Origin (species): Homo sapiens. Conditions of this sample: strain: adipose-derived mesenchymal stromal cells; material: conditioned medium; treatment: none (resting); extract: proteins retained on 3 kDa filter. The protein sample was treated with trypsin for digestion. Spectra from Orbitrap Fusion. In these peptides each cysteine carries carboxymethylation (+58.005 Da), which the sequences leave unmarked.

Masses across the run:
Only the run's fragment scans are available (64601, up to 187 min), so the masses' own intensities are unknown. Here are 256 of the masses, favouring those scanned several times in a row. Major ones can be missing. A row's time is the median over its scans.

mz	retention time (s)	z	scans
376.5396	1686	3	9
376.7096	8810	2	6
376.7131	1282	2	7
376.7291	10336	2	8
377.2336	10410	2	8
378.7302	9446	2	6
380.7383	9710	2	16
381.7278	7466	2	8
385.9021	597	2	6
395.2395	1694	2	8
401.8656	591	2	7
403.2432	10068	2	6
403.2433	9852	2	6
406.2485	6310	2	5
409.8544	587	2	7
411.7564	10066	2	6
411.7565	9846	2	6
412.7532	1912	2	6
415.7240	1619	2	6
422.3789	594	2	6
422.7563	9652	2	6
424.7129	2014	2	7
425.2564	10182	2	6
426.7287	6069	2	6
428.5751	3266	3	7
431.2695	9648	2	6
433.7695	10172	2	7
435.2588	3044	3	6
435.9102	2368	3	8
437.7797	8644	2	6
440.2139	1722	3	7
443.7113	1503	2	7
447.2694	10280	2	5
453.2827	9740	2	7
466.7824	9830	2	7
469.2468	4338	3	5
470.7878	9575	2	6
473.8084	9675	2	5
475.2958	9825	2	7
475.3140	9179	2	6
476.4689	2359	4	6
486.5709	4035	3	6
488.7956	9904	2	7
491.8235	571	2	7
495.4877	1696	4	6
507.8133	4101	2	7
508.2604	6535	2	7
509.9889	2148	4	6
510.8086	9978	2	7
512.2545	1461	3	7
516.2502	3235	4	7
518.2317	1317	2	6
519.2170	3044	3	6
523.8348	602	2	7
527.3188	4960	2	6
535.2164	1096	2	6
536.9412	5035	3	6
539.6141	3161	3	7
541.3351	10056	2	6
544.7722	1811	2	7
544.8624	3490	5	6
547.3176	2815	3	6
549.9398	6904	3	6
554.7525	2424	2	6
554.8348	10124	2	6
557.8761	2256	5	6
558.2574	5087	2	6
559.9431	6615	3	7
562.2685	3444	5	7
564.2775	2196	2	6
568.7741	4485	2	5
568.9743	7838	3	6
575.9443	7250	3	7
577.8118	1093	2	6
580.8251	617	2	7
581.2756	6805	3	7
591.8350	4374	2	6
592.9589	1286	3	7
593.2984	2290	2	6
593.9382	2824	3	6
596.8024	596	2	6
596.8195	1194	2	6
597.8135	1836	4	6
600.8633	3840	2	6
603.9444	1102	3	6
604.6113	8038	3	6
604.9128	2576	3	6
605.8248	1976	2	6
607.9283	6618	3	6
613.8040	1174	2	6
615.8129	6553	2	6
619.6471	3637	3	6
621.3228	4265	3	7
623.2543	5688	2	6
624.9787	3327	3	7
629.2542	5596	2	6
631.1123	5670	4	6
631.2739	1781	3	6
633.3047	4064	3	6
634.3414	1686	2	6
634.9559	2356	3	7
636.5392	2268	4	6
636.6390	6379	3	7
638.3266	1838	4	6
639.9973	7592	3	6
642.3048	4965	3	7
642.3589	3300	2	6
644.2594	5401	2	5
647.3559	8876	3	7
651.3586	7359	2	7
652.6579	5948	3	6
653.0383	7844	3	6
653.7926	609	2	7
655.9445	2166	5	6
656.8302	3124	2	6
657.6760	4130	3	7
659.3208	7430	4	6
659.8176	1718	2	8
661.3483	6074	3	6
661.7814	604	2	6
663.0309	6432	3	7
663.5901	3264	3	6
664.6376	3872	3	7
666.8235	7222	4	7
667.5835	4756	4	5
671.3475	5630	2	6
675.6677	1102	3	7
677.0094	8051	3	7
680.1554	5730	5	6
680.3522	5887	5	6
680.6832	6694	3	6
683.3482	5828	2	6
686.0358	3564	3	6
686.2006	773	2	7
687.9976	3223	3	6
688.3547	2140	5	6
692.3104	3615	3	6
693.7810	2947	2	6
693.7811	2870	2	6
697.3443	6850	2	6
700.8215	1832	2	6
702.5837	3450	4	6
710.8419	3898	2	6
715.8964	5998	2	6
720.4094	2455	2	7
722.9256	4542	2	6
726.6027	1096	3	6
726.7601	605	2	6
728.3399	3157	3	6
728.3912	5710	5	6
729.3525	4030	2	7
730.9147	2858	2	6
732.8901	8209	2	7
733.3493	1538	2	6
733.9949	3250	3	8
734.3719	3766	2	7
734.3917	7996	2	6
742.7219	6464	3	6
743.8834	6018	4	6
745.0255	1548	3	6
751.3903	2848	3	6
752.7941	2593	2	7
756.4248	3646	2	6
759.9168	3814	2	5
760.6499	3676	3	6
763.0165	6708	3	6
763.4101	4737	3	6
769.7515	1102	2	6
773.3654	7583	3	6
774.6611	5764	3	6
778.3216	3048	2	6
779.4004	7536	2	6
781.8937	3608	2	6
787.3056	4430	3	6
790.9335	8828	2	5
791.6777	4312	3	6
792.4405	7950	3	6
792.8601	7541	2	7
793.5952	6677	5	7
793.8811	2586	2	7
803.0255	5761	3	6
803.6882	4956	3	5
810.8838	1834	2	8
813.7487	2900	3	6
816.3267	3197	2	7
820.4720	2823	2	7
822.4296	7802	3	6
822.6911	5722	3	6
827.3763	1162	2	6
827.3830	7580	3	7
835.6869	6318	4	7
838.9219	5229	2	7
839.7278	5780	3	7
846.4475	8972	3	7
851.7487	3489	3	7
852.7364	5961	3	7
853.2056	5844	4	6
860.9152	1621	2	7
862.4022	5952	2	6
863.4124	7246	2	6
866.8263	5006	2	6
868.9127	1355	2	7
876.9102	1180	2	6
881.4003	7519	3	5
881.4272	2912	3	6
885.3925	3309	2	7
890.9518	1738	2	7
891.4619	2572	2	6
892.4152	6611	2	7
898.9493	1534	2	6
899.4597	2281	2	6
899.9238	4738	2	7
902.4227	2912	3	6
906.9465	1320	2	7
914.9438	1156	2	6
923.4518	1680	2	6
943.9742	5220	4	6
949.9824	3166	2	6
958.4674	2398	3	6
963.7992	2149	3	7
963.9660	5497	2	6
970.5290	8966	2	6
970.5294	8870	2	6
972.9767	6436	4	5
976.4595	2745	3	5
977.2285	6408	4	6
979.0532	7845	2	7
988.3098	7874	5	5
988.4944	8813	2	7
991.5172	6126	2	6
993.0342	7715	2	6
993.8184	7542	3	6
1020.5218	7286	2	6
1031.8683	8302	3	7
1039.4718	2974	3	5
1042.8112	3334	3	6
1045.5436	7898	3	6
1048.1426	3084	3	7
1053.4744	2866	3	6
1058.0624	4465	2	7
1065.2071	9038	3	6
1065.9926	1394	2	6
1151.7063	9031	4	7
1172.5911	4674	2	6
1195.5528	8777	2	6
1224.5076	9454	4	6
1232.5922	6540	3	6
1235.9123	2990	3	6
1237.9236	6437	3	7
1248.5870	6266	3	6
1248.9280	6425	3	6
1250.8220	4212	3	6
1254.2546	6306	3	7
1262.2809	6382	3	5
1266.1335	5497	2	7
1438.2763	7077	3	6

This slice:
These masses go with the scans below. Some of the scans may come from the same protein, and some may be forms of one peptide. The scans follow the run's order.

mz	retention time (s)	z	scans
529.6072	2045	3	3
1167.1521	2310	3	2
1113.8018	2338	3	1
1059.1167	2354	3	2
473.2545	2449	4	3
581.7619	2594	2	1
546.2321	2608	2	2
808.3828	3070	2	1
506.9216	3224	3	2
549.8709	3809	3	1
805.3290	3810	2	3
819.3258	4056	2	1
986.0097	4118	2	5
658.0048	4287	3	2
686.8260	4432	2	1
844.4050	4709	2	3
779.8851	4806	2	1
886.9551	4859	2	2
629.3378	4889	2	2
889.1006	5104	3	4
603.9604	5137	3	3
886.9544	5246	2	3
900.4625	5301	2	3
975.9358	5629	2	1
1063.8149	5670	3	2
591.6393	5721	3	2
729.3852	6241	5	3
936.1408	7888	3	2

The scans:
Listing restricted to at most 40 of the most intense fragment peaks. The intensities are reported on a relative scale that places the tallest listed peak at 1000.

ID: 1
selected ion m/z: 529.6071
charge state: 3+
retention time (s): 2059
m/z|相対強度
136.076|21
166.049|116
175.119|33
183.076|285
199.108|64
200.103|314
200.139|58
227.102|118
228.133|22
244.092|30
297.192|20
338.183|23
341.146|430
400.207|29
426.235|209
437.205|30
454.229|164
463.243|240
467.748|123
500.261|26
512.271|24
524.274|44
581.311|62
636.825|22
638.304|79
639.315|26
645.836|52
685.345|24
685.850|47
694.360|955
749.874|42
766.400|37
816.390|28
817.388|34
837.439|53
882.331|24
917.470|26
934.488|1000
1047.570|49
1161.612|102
Assignment: AQPENIPAKNWYR - almost certain
Identified fragments: 934.488 (y_7) | 694.360 (y_11^2) | 341.146 (internal PEN) | 200.103 (b_2) | 183.076 (b_2-17) | 463.243 (y_11^3) | 454.229 (internal PENI) | 467.748 (y_7^2) | 227.102 (internal PE) | 1161.612 (y_9) | 638.304 (y_4) | 199.108 (internal PE-28) | 581.311 (y_9^2) | 200.139 (internal AK) | 837.439 (y_6) | 645.836 (y_10^2) | 1047.570 (y_8) | 685.850 (y_11-17^2) | 749.874 (y_12-17^2) | 766.400 (y_5) | 175.119 (y_1) | 244.092 (internal EN) | 917.470 (y_7-17) | 500.261 (internal AKNW) | 338.183 (y_2) | 636.825 (y_10-18^2) | 228.133 (internal NI) | 136.076 (imm. Y) | 297.192 (internal PAK)

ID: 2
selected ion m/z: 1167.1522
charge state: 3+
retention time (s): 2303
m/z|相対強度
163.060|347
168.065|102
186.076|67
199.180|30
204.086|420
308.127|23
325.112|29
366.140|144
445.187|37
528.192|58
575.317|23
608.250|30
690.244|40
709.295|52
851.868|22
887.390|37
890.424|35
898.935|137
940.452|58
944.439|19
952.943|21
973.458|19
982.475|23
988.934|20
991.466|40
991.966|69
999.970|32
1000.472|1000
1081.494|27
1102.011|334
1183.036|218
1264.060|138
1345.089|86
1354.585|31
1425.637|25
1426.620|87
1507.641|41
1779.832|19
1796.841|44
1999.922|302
Assignment: LLANYASQN[+1702.5813]ITYHCK - highly likely
Identified fragments: 1000.472 (Y1^2) | 204.086 (HexNAc) | 1102.011 (Y2^2) | 1999.922 (Y1) | 1183.036 (Y3^2) | 366.140 (HexHexNAc) | 1264.060 (Y4^2) | 898.935 (Y0^2) | 168.065 (HexNAc-2H2O) | 1345.089 (Y5^2) | 186.076 (HexNAc-H2O) | 528.192 (Hex2HexNAc) | 709.295 (y_5) | 1796.841 (Y0) | 445.187 (y_3) | 608.250 (y_4) | 199.180 (a_2) | 575.317 (b_5) | 308.127 (y_2)

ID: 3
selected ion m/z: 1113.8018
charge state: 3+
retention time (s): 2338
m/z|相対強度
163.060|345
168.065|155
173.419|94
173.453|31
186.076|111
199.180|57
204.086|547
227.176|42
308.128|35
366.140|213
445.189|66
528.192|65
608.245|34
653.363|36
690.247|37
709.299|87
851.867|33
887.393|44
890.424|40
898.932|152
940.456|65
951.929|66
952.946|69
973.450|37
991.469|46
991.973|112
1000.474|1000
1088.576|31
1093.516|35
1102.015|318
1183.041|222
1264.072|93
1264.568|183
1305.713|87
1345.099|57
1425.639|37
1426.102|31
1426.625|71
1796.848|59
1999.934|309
Assignment: LLANYASQN[+1540.5285]ITYHCK at M+2 - highly likely
Identified fragments: 1000.474 (Y1^2) | 204.086 (HexNAc) | 1102.015 (Y2^2) | 1999.934 (Y1) | 1183.041 (Y3^2) | 366.140 (HexHexNAc) | 1264.568 (Y4^2 13C) | 168.065 (HexNAc-2H2O) | 898.932 (Y0^2) | 186.076 (HexNAc-H2O) | 1264.072 (Y4^2) | 709.299 (y_5) | 445.189 (y_3) | 528.192 (Hex2HexNAc) | 199.180 (a_2) | 1345.099 (Y5^2) | 227.176 (b_2) | 308.128 (y_2) | 608.245 (y_4) | 1088.576 (b_10)

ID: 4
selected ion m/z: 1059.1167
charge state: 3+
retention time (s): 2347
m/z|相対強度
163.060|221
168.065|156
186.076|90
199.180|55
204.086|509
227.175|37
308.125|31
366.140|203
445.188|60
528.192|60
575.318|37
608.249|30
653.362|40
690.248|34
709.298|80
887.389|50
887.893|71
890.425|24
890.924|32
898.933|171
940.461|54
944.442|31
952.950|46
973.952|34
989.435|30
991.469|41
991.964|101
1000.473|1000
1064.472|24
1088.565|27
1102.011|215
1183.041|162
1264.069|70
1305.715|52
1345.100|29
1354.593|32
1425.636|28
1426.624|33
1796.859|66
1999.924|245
Assignment: LLANYASQN[+1378.4757]ITYHCK - highly likely
Identified fragments: 1000.473 (Y1^2) | 204.086 (HexNAc) | 1999.924 (Y1) | 1102.011 (Y2^2) | 366.140 (HexHexNAc) | 898.933 (Y0^2) | 1183.041 (Y3^2) | 168.065 (HexNAc-2H2O) | 186.076 (HexNAc-H2O) | 709.298 (y_5) | 1264.069 (Y4^2) | 1796.859 (Y0) | 445.188 (y_3) | 528.192 (Hex2HexNAc) | 199.180 (a_2) | 575.318 (b_5) | 227.175 (b_2) | 308.125 (y_2) | 608.249 (y_4) | 1345.100 (Y5^2) | 1088.565 (b_10) | 1064.472 (y_8)

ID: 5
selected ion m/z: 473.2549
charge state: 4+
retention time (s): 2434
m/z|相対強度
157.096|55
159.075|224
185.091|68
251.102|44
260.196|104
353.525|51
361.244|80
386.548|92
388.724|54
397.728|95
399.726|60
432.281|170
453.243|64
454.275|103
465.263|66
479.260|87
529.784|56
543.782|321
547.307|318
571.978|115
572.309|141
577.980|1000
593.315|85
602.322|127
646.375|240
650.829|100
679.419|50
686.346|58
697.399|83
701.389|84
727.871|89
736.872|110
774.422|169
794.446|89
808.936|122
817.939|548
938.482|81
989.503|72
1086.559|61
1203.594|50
Assignment: SAPSLRPKDYEVDATLK - almost certain
Identified fragments: 577.980 (y_15^3) | 817.939 (y_14^2) | 547.307 (y_5) | 646.375 (y_6) | 159.075 (b_2) | 432.281 (y_4) | 774.422 (y_13^2) | 808.936 (y_14-18^2) | 260.196 (y_2) | 454.275 (internal PSLR) | 938.482 (y_8) | 361.244 (y_3) | 185.091 (internal PS) | 157.096 (internal PS-28) | 679.419 (internal PSLRPK)

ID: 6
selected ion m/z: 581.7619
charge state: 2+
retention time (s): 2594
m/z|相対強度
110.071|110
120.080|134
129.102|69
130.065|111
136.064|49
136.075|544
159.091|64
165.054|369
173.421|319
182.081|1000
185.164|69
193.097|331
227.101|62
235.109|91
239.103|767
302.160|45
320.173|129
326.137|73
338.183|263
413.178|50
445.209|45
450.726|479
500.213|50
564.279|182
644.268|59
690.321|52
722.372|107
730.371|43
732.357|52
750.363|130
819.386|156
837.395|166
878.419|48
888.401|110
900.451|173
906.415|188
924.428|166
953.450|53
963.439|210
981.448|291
Assignment: LSHPEWSSGY - almost certain
Identified fragments: 182.081 (y_1) | 239.103 (y_2) | 136.075 (imm. Y) | 981.448 (b_9) | 338.183 (b_3) | 963.439 (b_9-18) | 906.415 (b_8-18) | 564.279 (b_5) | 837.395 (b_7) | 924.428 (b_8) | 819.386 (b_7-18) | 750.363 (b_6) | 320.173 (b_3-18) | 110.071 (imm. H) | 326.137 (y_3) | 159.091 (imm. W) | 644.268 (internal PEWSSG) | 953.450 (a_9) | 732.357 (b_6-18) | 500.213 (internal PEWS)

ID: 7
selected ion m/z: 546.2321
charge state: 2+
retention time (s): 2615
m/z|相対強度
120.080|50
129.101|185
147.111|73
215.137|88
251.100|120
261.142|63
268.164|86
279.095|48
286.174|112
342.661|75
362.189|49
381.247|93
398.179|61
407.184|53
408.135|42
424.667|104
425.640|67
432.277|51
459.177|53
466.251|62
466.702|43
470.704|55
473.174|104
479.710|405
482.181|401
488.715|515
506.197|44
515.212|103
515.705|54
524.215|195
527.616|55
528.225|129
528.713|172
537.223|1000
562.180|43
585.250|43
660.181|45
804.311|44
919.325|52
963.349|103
Assignment: DYEVDATLK with a calcium ion in place of two protons (+37.947 Da) (unlocalised) - highly likely
Identified fragments: 537.223 (precursor-18^2) | 488.715 (y_8^2) | 479.710 (y_8-18^2) | 129.101 (y_1-18) | 251.100 (a_2) | 286.174 (internal ATL) | 215.137 (internal TL) | 268.164 (internal ATL-18) | 342.661 (y_6^2) | 147.111 (y_1) | 398.179 (y_7-18^2) | 407.184 (y_7^2) | 432.277 (y_4) | 279.095 (b_2) | 660.181 (b_5) | 585.250 (y_5) | 408.135 (b_3)

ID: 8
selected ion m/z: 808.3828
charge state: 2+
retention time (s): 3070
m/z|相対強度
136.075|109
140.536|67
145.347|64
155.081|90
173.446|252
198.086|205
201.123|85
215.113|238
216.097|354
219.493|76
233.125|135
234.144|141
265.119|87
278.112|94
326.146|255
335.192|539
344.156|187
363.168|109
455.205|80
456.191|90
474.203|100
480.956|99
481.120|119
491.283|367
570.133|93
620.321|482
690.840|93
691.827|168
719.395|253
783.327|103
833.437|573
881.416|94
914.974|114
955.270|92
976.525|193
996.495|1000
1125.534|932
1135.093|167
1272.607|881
Assignment: AGSQFEYNVEGVTSK - almost certain
Identified fragments: 996.495 (y_9) | 1125.534 (y_10) | 1272.607 (y_11) | 833.437 (y_8) | 335.192 (y_3) | 620.321 (y_6) | 491.283 (y_5) | 216.097 (b_3) | 326.146 (b_4-18) | 719.395 (y_7) | 198.086 (b_3-18) | 344.156 (b_4) | 691.827 (y_12-18^2) | 234.144 (y_2) | 136.075 (imm. Y) | 363.168 (internal SQF) | 783.327 (b_7) | 474.203 (b_5-17) | 278.112 (internal YN) | 201.123 (internal VT)

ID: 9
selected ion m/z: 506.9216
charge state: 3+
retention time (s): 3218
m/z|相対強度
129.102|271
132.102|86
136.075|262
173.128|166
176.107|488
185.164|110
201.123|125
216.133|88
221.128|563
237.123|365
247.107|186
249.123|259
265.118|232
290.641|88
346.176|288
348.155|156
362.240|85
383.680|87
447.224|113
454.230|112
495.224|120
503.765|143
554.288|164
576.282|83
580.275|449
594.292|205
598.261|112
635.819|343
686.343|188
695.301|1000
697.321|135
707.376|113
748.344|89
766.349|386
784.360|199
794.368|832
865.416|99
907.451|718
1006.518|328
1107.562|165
Assignment: FTYTVLVDGCSKK - almost certain
Identified fragments: 695.301 (y_6) | 794.368 (y_7) | 907.451 (y_8) | 221.128 (a_2) | 580.275 (y_5) | 237.123 (internal TY-28) | 635.819 (y_11^2) | 1006.518 (y_9) | 129.102 (y_1-18) | 136.075 (imm. Y) | 249.123 (b_2) | 265.118 (internal TY) | 594.292 (b_5-18) | 686.343 (y_12^2) | 247.107 (internal TY-18) | 173.128 (internal TV-28) | 1107.562 (y_10) | 554.288 (y_10^2) | 348.155 (y_6^2) | 503.765 (y_9^2) | 201.123 (internal TV) | 495.224 (b_4-18) | 707.376 (b_6-18) | 454.230 (y_8^2) | 216.133 (internal SK) | 290.641 (y_5^2) | 362.240 (y_3)

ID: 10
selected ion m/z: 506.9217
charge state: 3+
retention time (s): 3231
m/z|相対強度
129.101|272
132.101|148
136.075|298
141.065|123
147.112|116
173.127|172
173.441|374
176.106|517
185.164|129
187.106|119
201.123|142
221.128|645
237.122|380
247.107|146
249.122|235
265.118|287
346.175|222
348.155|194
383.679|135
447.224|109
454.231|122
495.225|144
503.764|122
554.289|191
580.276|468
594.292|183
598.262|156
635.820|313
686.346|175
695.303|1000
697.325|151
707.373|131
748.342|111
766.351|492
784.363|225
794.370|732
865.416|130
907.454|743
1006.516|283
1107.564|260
The same precursor as scan 9 and at about the same time. The peaks in common include scan 9's y_8, y_8^2, y_9, y_9^2, y_10, y_10^2, y_11^2 and y_12^2.
Assignment: FTYTVLVDGCSKK - almost certain
Identified fragments: 695.303 (y_6) | 907.454 (y_8) | 794.370 (y_7) | 221.128 (a_2) | 580.276 (y_5) | 237.122 (internal TY-28) | 635.820 (y_11^2) | 136.075 (imm. Y) | 265.118 (internal TY) | 1006.516 (y_9) | 129.101 (y_1-18) | 1107.564 (y_10) | 249.122 (b_2) | 348.155 (y_6^2) | 554.289 (y_10^2) | 594.292 (b_5-18) | 686.346 (y_12^2) | 173.127 (internal TV-28) | 247.107 (internal TY-18) | 495.225 (b_4-18) | 201.123 (internal TV) | 707.373 (b_6-18) | 454.231 (y_8^2) | 503.764 (y_9^2) | 147.112 (y_1)

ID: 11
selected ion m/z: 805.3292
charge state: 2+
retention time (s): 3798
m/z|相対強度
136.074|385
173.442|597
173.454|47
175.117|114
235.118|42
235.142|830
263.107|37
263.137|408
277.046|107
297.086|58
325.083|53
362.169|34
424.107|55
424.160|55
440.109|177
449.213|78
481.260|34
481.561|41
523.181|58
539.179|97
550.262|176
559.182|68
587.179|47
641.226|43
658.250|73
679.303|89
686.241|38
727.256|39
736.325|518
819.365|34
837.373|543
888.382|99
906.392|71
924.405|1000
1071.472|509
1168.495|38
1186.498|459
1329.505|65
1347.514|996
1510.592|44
Assignment: VYCDFSTGETCIR - almost certain
Identified fragments: 924.405 (y_8) | 1347.514 (y_11) | 235.142 (a_2) | 837.373 (y_7) | 736.325 (y_6) | 1071.472 (y_9) | 1186.498 (y_10) | 263.137 (b_2) | 136.074 (imm. Y) | 440.109 (internal YCD) | 550.262 (y_4) | 175.117 (y_1) | 277.046 (internal CD) | 539.179 (b_4) | 679.303 (y_5) | 449.213 (y_3) | 658.250 (a_5) | 906.392 (y_8-18) | 1329.505 (y_11-18) | 325.083 (internal YC) | 587.179 (internal YCDF) | 1168.495 (y_10-18) | 686.241 (b_5) | 819.365 (y_7-18)

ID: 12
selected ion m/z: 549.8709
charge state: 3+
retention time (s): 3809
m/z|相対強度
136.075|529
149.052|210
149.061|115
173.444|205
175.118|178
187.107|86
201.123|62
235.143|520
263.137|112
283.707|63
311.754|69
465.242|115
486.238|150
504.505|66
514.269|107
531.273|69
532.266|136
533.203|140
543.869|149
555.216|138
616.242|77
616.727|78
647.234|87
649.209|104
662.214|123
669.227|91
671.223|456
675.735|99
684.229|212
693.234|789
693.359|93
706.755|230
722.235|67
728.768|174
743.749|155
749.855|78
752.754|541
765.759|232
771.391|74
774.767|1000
Assignment: none found

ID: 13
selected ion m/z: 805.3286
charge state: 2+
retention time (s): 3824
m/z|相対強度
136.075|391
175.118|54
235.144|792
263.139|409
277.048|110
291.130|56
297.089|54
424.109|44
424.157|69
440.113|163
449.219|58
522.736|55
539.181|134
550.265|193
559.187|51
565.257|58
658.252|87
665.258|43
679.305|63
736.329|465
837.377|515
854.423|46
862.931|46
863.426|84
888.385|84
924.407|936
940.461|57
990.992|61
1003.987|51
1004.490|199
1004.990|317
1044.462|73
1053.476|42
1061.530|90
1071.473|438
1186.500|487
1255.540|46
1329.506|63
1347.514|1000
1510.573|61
Same precursor as scan 11 and at about the same time. The peaks in common include scan 11's y_4, y_5, y_6, y_7, y_8, y_9, y_10 and y_11.
Assignment: VYCDFSTGETCIR - almost certain
Identified fragments: 1347.514 (y_11) | 924.407 (y_8) | 235.144 (a_2) | 837.377 (y_7) | 1186.500 (y_10) | 736.329 (y_6) | 1071.473 (y_9) | 263.139 (b_2) | 136.075 (imm. Y) | 550.265 (y_4) | 440.113 (internal YCD) | 539.181 (b_4) | 277.048 (internal CD) | 424.157 (b_3) | 679.305 (y_5) | 1329.506 (y_11-18) | 1510.573 (y_12) | 449.219 (y_3) | 175.118 (y_1) | 665.258 (y_11-18^2) | 1053.476 (y_9-18)

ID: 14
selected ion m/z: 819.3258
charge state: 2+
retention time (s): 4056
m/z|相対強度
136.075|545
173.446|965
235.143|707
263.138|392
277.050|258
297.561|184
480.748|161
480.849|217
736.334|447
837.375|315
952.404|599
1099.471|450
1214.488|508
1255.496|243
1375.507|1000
Compared with scan 11, the neutral mass is about 27.99 Da heavier. The peaks in common include scan 11's b_2, y_6 and y_7. Shifted by that mass: that scan's y_8 to 952.404, y_9 to 1099.471, y_10 to 1214.488, y_11 to 1375.507.
Assignment: VYCDFS[+27.9949]TGETCIR - highly likely
Identified fragments: 1375.507 (y_11) | 235.143 (a_2) | 952.404 (y_8) | 136.075 (imm. Y) | 1214.488 (y_10) | 1099.471 (y_9) | 736.334 (y_6) | 263.138 (b_2) | 837.375 (y_7) | 277.050 (internal CD)

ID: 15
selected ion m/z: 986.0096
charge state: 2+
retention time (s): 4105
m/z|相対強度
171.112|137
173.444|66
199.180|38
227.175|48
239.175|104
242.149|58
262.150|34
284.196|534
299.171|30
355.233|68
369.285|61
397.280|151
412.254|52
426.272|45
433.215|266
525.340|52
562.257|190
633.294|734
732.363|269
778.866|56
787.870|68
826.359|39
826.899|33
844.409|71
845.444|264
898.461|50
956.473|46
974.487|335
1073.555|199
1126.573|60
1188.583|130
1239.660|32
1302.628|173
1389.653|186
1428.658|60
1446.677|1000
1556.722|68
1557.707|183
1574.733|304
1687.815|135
Assignment: AVILQGSNDVELVAEGNSR - almost certain
Identified fragments: 1446.677 (y_14) | 633.294 (y_6) | 284.196 (b_3) | 974.487 (y_9) | 1574.733 (y_15) | 732.363 (y_7) | 433.215 (y_4) | 845.444 (y_8) | 1073.555 (y_10) | 562.257 (y_5) | 1389.653 (y_13) | 1557.707 (y_15-17) | 1302.628 (y_12) | 397.280 (b_4) | 171.112 (b_2) | 1687.815 (y_16) | 1188.583 (y_11) | 844.409 (y_16^2) | 787.870 (y_15^2) | 355.233 (internal ILQ) | 1556.722 (y_15-18) | 369.285 (a_4) | 1126.573 (b_11) | 1428.658 (y_14-18) | 242.149 (internal LQ) | 778.866 (y_15-18^2) | 525.340 (b_5) | 412.254 (internal ILQG) | 898.461 (b_9) | 227.175 (internal IL) | 956.473 (y_9-18) | 199.180 (internal IL-28) | 262.150 (y_2) | 1239.660 (b_12) | 299.171 (internal LQG)

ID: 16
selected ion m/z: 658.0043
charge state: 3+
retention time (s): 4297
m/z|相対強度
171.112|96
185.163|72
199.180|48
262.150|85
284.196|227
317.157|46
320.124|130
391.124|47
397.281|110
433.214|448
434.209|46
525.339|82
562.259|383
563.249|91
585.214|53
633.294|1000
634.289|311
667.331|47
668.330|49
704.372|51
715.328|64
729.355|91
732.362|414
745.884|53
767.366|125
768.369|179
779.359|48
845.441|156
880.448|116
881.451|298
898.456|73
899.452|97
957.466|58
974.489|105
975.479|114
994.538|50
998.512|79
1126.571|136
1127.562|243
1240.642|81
Against scan 15, the neutral mass is about 0.99 Da heavier. Recurring here: that scan's b_5, y_2, y_4, y_5, y_6, y_7, y_8 and y_9. Moved by the same mass: scan 15's b_9 to 899.452, b_11 to 1127.562, b_12 to 1240.642.
Assignment: AVILQGSN[+0.9840]DVELVAEGNSR - highly likely
Identified fragments: 633.294 (y_6) | 433.214 (y_4) | 732.362 (y_7) | 562.259 (y_5) | 1127.562 (b_11) | 284.196 (b_3) | 845.441 (y_8) | 397.281 (b_4) | 974.489 (y_9) | 899.452 (b_9) | 171.112 (b_2) | 262.150 (y_2) | 525.339 (b_5) | 1240.642 (b_12) | 998.512 (b_10) | 715.328 (y_7-17) | 957.466 (y_9-17) | 779.359 (y_15-18^2)

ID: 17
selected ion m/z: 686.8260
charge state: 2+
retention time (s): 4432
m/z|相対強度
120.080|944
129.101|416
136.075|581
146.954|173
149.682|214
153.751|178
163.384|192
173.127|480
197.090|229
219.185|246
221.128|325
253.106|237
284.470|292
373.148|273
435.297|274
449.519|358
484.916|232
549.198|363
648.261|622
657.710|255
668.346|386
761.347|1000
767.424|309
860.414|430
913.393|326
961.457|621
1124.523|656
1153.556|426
Compared with scan 9, this peptide measures about 146.11 Da lighter. Shifted by that mass: that scan's y_6 to 549.198 (y_5 here), y_7 to 648.261 (y_6 here), y_8 to 761.347 (y_7 here), y_9 to 860.414 (y_8 here), y_10 to 961.457 (y_9 here).
Assignment: FTYTVLVD[-18.0106]GCSK - about even; FTYTVLVDGCS[-18.0106]K - less likely
Identified fragments, taking the likeliest candidate: 761.347 (y_7) | 120.080 (imm. F) | 1124.523 (y_10) | 648.261 (y_6) | 961.457 (y_9) | 136.075 (imm. Y) | 860.414 (y_8) | 129.101 (y_1-18) | 549.198 (y_5) | 221.128 (a_2) | 197.090 (internal VD[-18.0106])

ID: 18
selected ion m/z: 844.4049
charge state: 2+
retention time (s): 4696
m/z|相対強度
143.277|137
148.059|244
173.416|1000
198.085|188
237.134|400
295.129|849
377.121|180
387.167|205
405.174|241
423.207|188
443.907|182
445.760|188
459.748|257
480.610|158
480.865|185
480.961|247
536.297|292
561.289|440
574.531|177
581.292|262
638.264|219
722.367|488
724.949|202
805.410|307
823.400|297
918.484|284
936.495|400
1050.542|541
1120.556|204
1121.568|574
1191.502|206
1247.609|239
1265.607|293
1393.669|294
Assignment: HVWLGETINAGSQFE - almost certain
Identified fragments: 295.129 (y_2) | 1121.568 (b_10) | 1050.542 (b_9) | 722.367 (b_6) | 561.289 (b_10^2) | 936.495 (b_8) | 237.134 (b_2) | 805.410 (b_7-18) | 823.400 (b_7) | 1393.669 (b_13) | 1265.607 (b_12) | 536.297 (b_4) | 918.484 (b_8-18) | 581.292 (b_11-17^2) | 459.748 (b_8-18^2) | 148.059 (y_1) | 405.174 (y_3-18) | 1247.609 (b_12-18) | 423.207 (b_3)

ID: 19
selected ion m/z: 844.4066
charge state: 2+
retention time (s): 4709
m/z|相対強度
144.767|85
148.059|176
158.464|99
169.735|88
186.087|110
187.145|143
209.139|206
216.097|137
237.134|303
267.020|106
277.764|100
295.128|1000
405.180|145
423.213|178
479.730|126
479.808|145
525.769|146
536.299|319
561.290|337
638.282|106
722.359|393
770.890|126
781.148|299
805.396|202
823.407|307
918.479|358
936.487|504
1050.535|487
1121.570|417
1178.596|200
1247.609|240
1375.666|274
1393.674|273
Same precursor as scan 18 and at about the same time. Recurring here: scan 18's b_7, b_8, b_9, b_10, b_10^2, b_13, y_1 and y_2.
Assignment: HVWLGETINAGSQFE - almost certain
Identified fragments: 295.128 (y_2) | 936.487 (b_8) | 1050.535 (b_9) | 1121.570 (b_10) | 722.359 (b_6) | 918.479 (b_8-18) | 561.290 (b_10^2) | 536.299 (b_4) | 823.407 (b_7) | 237.134 (b_2) | 1375.666 (b_13-18) | 1393.674 (b_13) | 1247.609 (b_12-18) | 209.139 (a_2) | 805.396 (b_7-18) | 1178.596 (b_11) | 423.213 (b_3) | 148.059 (y_1) | 525.769 (b_9^2) | 405.180 (y_3-18) | 216.097 (internal SQ) | 186.087 (internal NA) | 638.282 (y_6)

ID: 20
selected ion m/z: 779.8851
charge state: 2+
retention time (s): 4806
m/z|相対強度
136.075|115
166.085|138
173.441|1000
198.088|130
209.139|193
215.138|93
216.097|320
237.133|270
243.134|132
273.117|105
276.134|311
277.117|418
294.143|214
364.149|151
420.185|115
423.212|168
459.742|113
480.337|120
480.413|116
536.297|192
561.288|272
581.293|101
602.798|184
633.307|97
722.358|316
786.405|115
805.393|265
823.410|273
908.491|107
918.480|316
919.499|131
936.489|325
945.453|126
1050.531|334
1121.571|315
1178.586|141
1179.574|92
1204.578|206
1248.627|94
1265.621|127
Against scan 18, this peptide measures about 129.04 Da lighter. Recurring here: that scan's b_4, b_6, b_7, b_8, b_9, b_10, b_10^2 and b_12. Moved by the same mass: that scan's y_2 to 166.085 (y_1 here).
Assignment: HVWLGETINAGSQF - almost certain
Identified fragments: 277.117 (y_2-17) | 1050.531 (b_9) | 936.489 (b_8) | 216.097 (internal SQ) | 722.358 (b_6) | 918.480 (b_8-18) | 1121.571 (b_10) | 276.134 (y_2-18) | 823.410 (b_7) | 561.288 (b_10^2) | 237.133 (b_2) | 805.393 (b_7-18) | 294.143 (y_2) | 209.139 (a_2) | 536.297 (b_4) | 423.212 (b_3) | 364.149 (y_3-17) | 1178.586 (b_11) | 166.085 (y_1) | 198.088 (internal SQ-18) | 1265.621 (b_12) | 420.185 (y_4-18) | 459.742 (b_8-18^2) | 908.491 (a_8) | 273.117 (internal GSQ) | 215.138 (internal TI)

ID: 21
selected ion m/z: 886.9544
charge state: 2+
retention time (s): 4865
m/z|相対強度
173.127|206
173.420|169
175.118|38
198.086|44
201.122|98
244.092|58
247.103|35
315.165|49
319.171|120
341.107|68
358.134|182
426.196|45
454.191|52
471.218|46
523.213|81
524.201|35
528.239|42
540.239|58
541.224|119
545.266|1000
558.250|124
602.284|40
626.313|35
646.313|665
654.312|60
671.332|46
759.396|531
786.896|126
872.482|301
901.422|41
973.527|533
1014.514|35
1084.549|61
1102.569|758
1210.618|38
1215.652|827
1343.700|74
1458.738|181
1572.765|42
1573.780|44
Assignment: SLNN[+0.9840]QIETLLTPEGSR - almost certain
Identified fragments: 545.266 (y_5) | 1215.652 (y_11) | 1102.569 (y_10) | 646.313 (y_6) | 973.527 (y_9) | 759.396 (y_7) | 872.482 (y_8) | 173.127 (a_2) | 358.134 (internal NN[+0.9840]Q) | 1458.738 (y_13) | 786.896 (y_14^2) | 558.250 (b_5) | 319.171 (y_3) | 541.224 (b_5-17) | 201.122 (b_2) | 1343.700 (y_12) | 1084.549 (y_10-18) | 654.312 (b_6-17) | 244.092 (internal N[+0.9840]Q) | 540.239 (b_5-18) | 315.165 (b_3) | 471.218 (internal LNN[+0.9840]Q) | 671.332 (b_6) | 1573.780 (y_14 13C) | 528.239 (y_5-17) | 1572.765 (y_14) | 901.422 (b_8) | 1210.618 (b_11-18) | 175.118 (y_1) | 1014.514 (b_9)

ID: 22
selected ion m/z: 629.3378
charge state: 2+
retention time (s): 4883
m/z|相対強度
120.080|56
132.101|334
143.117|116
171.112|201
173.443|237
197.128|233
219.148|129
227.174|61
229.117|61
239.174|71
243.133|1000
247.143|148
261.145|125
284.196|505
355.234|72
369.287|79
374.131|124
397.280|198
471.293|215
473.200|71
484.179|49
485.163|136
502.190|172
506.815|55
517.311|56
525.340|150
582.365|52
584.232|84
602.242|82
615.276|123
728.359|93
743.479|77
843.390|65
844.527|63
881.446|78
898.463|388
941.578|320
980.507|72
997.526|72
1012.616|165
Against scan 15, the neutral mass is about 713.34 Da lighter. The peaks in common include scan 15's b_2, b_3, b_4, b_5 and b_9. Moved by the same mass: that scan's y_8 to 132.101 (y_1 here), y_9 to 261.145 (y_2 here).
Assignment: AVILQGSNDVEL - almost certain
Identified fragments: 243.133 (y_2-18) | 284.196 (b_3) | 898.463 (b_9) | 132.101 (y_1) | 171.112 (b_2) | 397.280 (b_4) | 525.340 (b_5) | 261.145 (y_2) | 374.131 (internal GSND) | 143.117 (a_2) | 369.287 (a_4) | 881.446 (b_9-17) | 355.234 (internal ILQ) | 997.526 (b_10) | 980.507 (b_10-17) | 843.390 (y_8-18) | 229.117 (internal VE) | 227.174 (internal IL) | 582.365 (b_6)

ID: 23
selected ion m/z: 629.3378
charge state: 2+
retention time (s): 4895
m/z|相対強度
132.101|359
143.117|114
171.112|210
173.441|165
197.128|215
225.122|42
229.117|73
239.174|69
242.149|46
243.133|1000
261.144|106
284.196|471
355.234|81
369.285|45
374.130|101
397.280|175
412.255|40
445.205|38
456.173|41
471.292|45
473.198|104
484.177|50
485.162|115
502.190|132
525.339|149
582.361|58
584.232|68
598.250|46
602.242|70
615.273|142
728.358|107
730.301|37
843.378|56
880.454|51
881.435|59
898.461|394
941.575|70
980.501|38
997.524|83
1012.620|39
The same precursor as scan 22 and at about the same time. The peaks in common include scan 22's b_3, b_4, b_5, b_6, b_9, b_10, y_1 and y_2.
Assignment: AVILQGSNDVEL - almost certain
Identified fragments: 243.133 (y_2-18) | 284.196 (b_3) | 898.461 (b_9) | 132.101 (y_1) | 171.112 (b_2) | 397.280 (b_4) | 525.339 (b_5) | 143.117 (a_2) | 261.144 (y_2) | 374.130 (internal GSND) | 997.524 (b_10) | 355.234 (internal ILQ) | 229.117 (internal VE) | 881.435 (b_9-17) | 582.361 (b_6) | 843.378 (y_8-18) | 880.454 (b_9-18) | 242.149 (internal LQ) | 369.285 (a_4) | 412.255 (internal ILQG) | 980.501 (b_10-17)

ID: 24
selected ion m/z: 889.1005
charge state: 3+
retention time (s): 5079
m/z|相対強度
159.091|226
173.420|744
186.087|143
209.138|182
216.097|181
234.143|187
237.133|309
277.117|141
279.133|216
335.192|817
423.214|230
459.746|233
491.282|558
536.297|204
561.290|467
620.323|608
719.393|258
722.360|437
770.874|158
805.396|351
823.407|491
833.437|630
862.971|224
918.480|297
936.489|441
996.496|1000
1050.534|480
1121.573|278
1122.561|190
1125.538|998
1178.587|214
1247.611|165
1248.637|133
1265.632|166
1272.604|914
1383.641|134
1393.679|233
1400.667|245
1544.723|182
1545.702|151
Relative to scan 19, the neutral mass is about 977.48 Da heavier. The peaks in common include scan 19's b_6, b_7, b_8, b_9, b_10, b_10^2, b_11 and b_13. Moved by the same mass: scan 19's y_1 to 1125.538 (y_10 here), y_2 to 1272.604 (y_11 here).
Assignment: HVWLGETINAGSQFEYNVEGVTSK - almost certain
Identified fragments: 996.496 (y_9) | 1125.538 (y_10) | 1272.604 (y_11) | 335.192 (y_3) | 833.437 (y_8) | 620.323 (y_6) | 491.282 (y_5) | 823.407 (b_7) | 1050.534 (b_9) | 561.290 (b_10^2) | 936.489 (b_8) | 722.360 (b_6) | 805.396 (b_7-18) | 237.133 (b_2) | 918.480 (b_8-18) | 1121.573 (b_10) | 719.393 (y_7) | 1400.667 (y_12) | 1393.679 (b_13) | 459.746 (b_8-18^2) | 423.214 (b_3) | 159.091 (imm. W) | 1178.587 (b_11) | 536.297 (b_4) | 234.143 (y_2) | 209.138 (a_2) | 1544.723 (y_14) | 216.097 (internal SQ) | 1265.632 (b_12) | 1247.611 (b_12-18) | 770.874 (b_14^2) | 186.087 (internal NA) | 277.117 (internal FE) | 1383.641 (y_12-17)

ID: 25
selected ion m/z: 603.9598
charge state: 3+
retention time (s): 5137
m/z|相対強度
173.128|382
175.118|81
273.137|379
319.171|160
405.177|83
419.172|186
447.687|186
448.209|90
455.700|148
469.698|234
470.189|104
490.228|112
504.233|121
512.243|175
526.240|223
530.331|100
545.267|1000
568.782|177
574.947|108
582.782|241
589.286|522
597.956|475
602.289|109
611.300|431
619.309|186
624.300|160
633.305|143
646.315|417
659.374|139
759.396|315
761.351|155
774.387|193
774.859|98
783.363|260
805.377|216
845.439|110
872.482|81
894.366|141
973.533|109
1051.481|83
Against scan 21, the neutral mass is about 36.96 Da heavier. Recurring here: scan 21's y_1, y_3, y_5, y_6, y_7, y_8 and y_9. Shifted by that mass, divided by the ion's charge: scan 21's b_9 to 1051.481, y_14^2 to 805.377.
Assignment: SLNNQIETLLTPEGSR plus a calcium ion in place of two protons (+37.947 Da), site not determined - highly likely
Identified fragments: 545.267 (y_5) | 597.956 (precursor-18^3) | 646.315 (y_6) | 173.128 (a_2) | 273.137 (y_5^2) | 759.396 (y_7) | 805.377 (y_14^2) | 319.171 (y_3) | 973.533 (y_9) | 574.947 (y_15^3) | 448.209 (y_4) | 1051.481 (b_9) | 175.118 (y_1) | 872.482 (y_8)

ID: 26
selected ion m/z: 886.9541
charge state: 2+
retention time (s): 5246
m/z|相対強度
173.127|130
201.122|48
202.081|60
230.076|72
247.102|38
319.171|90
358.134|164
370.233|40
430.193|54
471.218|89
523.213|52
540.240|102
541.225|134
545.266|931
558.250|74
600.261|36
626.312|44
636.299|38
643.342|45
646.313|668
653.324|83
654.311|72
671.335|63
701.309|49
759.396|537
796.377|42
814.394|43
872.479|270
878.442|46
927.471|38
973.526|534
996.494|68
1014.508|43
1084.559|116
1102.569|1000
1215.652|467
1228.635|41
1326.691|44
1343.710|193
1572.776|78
Same precursor as scan 21, but 6 min later. A modification may sit on another residue here, which would move the fragments between the two sites. Shared peaks include scan 21's y_6, y_7, y_8, y_9, y_10, y_11, y_12 and y_14.
Assignment: SLN[+0.9840]NQIETLLTPEGSR - more likely than not; SLNN[+0.9840]QIETLLTPEGSR - less likely
Identified fragments, taking the likeliest candidate: 1102.569 (y_10) | 545.266 (y_5) | 646.313 (y_6) | 759.396 (y_7) | 973.526 (y_9) | 1215.652 (y_11) | 872.479 (y_8) | 1343.710 (y_12) | 358.134 (internal N[+0.9840]NQ) | 541.225 (b_5-17) | 173.127 (a_2) | 1084.559 (y_10-18) | 540.240 (b_5-18) | 319.171 (y_3) | 471.218 (internal LN[+0.9840]NQ) | 653.324 (b_6-18) | 1572.776 (y_14) | 558.250 (b_5) | 230.076 (internal N[+0.9840]N) | 654.311 (b_6-17) | 996.494 (b_9-18) | 671.335 (b_6) | 202.081 (internal N[+0.9840]N-28) | 430.193 (b_4) | 201.122 (b_2) | 878.442 (precursor-17^2) | 643.342 (a_6) | 1326.691 (y_12-17) | 1014.508 (b_9) | 1228.635 (b_11)

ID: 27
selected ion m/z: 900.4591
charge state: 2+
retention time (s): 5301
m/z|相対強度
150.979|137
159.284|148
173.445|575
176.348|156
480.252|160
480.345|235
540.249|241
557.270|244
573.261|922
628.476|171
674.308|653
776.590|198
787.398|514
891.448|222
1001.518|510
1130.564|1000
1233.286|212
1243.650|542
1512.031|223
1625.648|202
Assignment: SLNNQIETLLTPEGS[+27.9949]R - less likely
Identified fragments: 1130.564 (y_10) | 573.261 (y_5) | 674.308 (y_6) | 1243.650 (y_11) | 787.398 (y_7) | 1001.518 (y_9) | 557.270 (b_5) | 891.448 (precursor-18^2)

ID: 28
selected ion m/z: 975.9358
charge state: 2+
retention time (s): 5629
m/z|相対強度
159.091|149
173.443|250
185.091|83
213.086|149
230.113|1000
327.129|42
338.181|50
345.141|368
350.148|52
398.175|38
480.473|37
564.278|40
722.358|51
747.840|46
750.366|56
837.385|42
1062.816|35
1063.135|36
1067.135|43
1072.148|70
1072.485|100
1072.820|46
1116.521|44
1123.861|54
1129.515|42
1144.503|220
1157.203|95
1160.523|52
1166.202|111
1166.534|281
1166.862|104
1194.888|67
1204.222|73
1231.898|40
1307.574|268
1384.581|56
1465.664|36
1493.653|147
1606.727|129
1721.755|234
Against scan 6, the neutral mass is about 788.35 Da heavier. The peaks in common include scan 6's b_3, b_5, b_6 and b_7.
Assignment: LSHPEWSSGYYWIDPN - almost certain
Identified fragments: 230.113 (y_2) | 345.141 (y_3) | 1307.574 (b_11) | 1721.755 (b_14) | 1144.503 (b_10) | 159.091 (imm. W) | 213.086 (y_2-17) | 1493.653 (b_12) | 1606.727 (b_13) | 750.366 (b_6) | 350.148 (internal YW) | 722.358 (a_6) | 338.181 (b_3) | 837.385 (b_7) | 327.129 (y_3-18) | 564.278 (b_5)

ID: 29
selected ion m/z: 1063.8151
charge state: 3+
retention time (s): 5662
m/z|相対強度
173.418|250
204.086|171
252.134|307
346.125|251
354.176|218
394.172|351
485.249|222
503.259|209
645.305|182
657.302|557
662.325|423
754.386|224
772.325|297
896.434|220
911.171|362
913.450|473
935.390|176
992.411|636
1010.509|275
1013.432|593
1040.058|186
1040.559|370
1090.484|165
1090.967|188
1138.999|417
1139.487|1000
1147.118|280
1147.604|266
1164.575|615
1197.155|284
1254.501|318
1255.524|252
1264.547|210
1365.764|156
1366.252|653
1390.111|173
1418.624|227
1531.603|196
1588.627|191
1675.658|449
Assignment: QGPAGPPGPPGPPGPPGVSGGGYDFGYDGDFYR - almost certain
Identified fragments: 1139.487 (y_9) | 992.411 (y_8) | 1164.575 (b_14) | 1013.432 (y_19^2) | 657.302 (y_5) | 913.450 (b_11) | 1675.658 (y_15) | 662.325 (b_8) | 1138.999 (y_22^2) | 394.172 (b_5-17) | 1254.501 (y_10) | 252.134 (internal GPP) | 772.325 (y_6) | 1010.509 (b_12) | 1418.624 (y_29^2) | 485.249 (y_3) | 896.434 (b_11-17) | 354.176 (b_4) | 1264.547 (y_25^2) | 503.259 (internal PPGPPG) | 1531.603 (y_13) | 1588.627 (y_14) | 645.305 (b_8-17) | 935.390 (y_7) | 1390.111 (y_28^2) | 1090.484 (y_21^2)

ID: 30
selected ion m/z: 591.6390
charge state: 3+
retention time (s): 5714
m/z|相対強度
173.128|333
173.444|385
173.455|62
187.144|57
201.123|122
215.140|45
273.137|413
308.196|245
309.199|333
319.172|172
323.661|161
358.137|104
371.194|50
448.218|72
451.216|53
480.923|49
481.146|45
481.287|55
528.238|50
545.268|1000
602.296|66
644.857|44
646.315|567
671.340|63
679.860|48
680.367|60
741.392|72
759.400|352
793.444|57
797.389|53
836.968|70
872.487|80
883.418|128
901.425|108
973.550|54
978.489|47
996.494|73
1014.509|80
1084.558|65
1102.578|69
Same neutral mass as scan 21, in a different charge state, but 14 min later. Recurring here: that scan's b_8, b_9, y_3, y_5, y_6, y_7, y_8 and y_10.
Assignment: SLNN[+0.9840]QIETLLTPEGSR - about even; SLN[+0.9840]NQIETLLTPEGSR - about even; SLNNQ[+0.9840]IETLLTPEGSR - less likely
Identified fragments, taking the likeliest candidate: 545.268 (y_5) | 646.315 (y_6) | 273.137 (y_5^2) | 759.400 (y_7) | 173.128 (a_2) | 319.172 (y_3) | 323.661 (y_6^2) | 883.418 (b_8-18) | 201.123 (b_2) | 901.425 (b_8) | 358.137 (internal NN[+0.9840]Q) | 872.487 (y_8) | 1014.509 (b_9) | 996.494 (b_9-18) | 448.218 (y_4) | 741.392 (y_7-18) | 1102.578 (y_10) | 1084.558 (y_10-18) | 671.340 (b_6) | 187.144 (internal TL-28) | 528.238 (y_5-17) | 371.194 (y_7-18^2) | 215.140 (internal TL)

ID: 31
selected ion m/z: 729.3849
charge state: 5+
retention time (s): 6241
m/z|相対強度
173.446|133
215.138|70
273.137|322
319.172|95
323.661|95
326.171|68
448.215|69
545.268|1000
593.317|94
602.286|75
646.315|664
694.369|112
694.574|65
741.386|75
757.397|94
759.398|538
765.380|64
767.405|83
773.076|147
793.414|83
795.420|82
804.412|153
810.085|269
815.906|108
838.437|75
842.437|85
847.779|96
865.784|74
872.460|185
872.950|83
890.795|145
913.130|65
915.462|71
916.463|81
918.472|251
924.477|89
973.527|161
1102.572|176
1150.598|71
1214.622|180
Relative to scan 25, this peptide measures about 1833.03 Da heavier. Shared peaks include that scan's y_3, y_4, y_5, y_5^2, y_6, y_7 and y_9.
Assignment: SAPSLRPKDYEVDATLKSLNNQIETLLTPEGSR - highly likely
Identified fragments: 545.268 (y_5) | 646.315 (y_6) | 759.398 (y_7) | 273.137 (y_5^2) | 810.085 (b_22^3) | 1214.622 (b_22^2) | 1102.572 (y_10) | 973.527 (y_9) | 890.795 (b_24^3) | 815.906 (b_15^2) | 847.779 (b_23^3) | 319.172 (y_3) | 323.661 (y_6^2) | 924.477 (b_25^3) | 767.405 (b_21^3) | 741.386 (y_7-18) | 1150.598 (b_21^2) | 215.138 (internal TL) | 448.215 (y_4) | 765.380 (b_14^2)

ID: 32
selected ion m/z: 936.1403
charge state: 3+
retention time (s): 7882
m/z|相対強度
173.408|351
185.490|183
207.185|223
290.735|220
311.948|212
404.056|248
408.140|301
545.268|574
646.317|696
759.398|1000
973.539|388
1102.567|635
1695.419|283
Against scan 31, this peptide measures about 836.49 Da lighter. Shared peaks include scan 31's y_5, y_6, y_7, y_9 and y_10.
Assignment: DYEVDATLKSLNNQIETLLTPEGSR - highly likely
Identified fragments: 759.398 (y_7) | 646.317 (y_6) | 1102.567 (y_10) | 545.268 (y_5) | 973.539 (y_9) | 408.140 (b_3)

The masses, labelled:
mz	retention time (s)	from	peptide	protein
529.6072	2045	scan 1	AQPENIPAKNWYR	COL1A2
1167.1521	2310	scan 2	LLANYASQN[+1702.5813]ITYHCK	COL1A2
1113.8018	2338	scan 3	LLANYASQN[+1540.5285]ITYHCK at M+2	COL1A2
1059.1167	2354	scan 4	LLANYASQN[+1378.4757]ITYHCK	COL1A2
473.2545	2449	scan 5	SAPSLRPKDYEVDATLK	COL1A2
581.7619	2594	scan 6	LSHPEWSSGY	COL1A2
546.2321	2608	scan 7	DYEVDATLK, carrying a calcium ion in place of two protons (+37.947 Da) at an undetermined site	COL1A2
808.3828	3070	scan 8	AGSQFEYNVEGVTSK	COL1A2
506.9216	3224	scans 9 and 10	FTYTVLVDGCSKK	COL1A2
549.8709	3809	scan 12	unknown	-
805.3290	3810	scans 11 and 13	VYCDFSTGETCIR	COL1A2
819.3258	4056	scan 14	VYCDFS[+27.9949]TGETCIR	COL1A2
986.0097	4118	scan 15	AVILQGSNDVELVAEGNSR	COL1A2
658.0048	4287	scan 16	AVILQGSN[+0.9840]DVELVAEGNSR	COL1A2
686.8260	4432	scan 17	FTYTVLVD[-18.0106]GCSK (site uncertain)	COL1A2
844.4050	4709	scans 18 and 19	HVWLGETINAGSQFE	COL1A2
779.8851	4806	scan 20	HVWLGETINAGSQF	COL1A2
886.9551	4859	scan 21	SLNN[+0.9840]QIETLLTPEGSR	COL1A2
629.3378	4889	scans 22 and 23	AVILQGSNDVEL	COL1A2
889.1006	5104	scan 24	HVWLGETINAGSQFEYNVEGVTSK	COL1A2
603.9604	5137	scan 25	SLNNQIETLLTPEGSR, carrying a calcium ion in place of two protons (+37.947 Da) at an undetermined site	COL1A2
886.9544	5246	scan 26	SLN[+0.9840]NQIETLLTPEGSR (site uncertain)	COL1A2
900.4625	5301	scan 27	SLNNQIETLLTPEGS[+27.9949]R (only a guess)	COL1A2, if the peptide is right
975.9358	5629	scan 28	LSHPEWSSGYYWIDPN	COL1A2
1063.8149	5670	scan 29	QGPAGPPGPPGPPGPPGVSGGGYDFGYDGDFYR	COL1A2
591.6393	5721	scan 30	SLNN[+0.9840]QIETLLTPEGSR (site uncertain)	COL1A2
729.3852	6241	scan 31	SAPSLRPKDYEVDATLKSLNNQIETLLTPEGSR	COL1A2
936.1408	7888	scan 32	DYEVDATLKSLNNQIETLLTPEGSR	COL1A2

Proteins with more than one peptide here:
- Scans 1, 2, 3, 4, 5, 6, 7, 8, 9, 10, 11, 13, 14, 15, 16, 17, 18, 19, 20, 21, 22, 23, 24, 25, 26, 28, 29, 30, 31 and 32: 19 peptides of Collagen alpha-2(I) chain (COL1A2, P08123). These scans cover residues 1086-1118, 1124-1156, 1168-1183, 1193-1218, 1225-1248, 1259-1273 and 1289-1320 of its 1366 residues. Scan 27 may belong here too.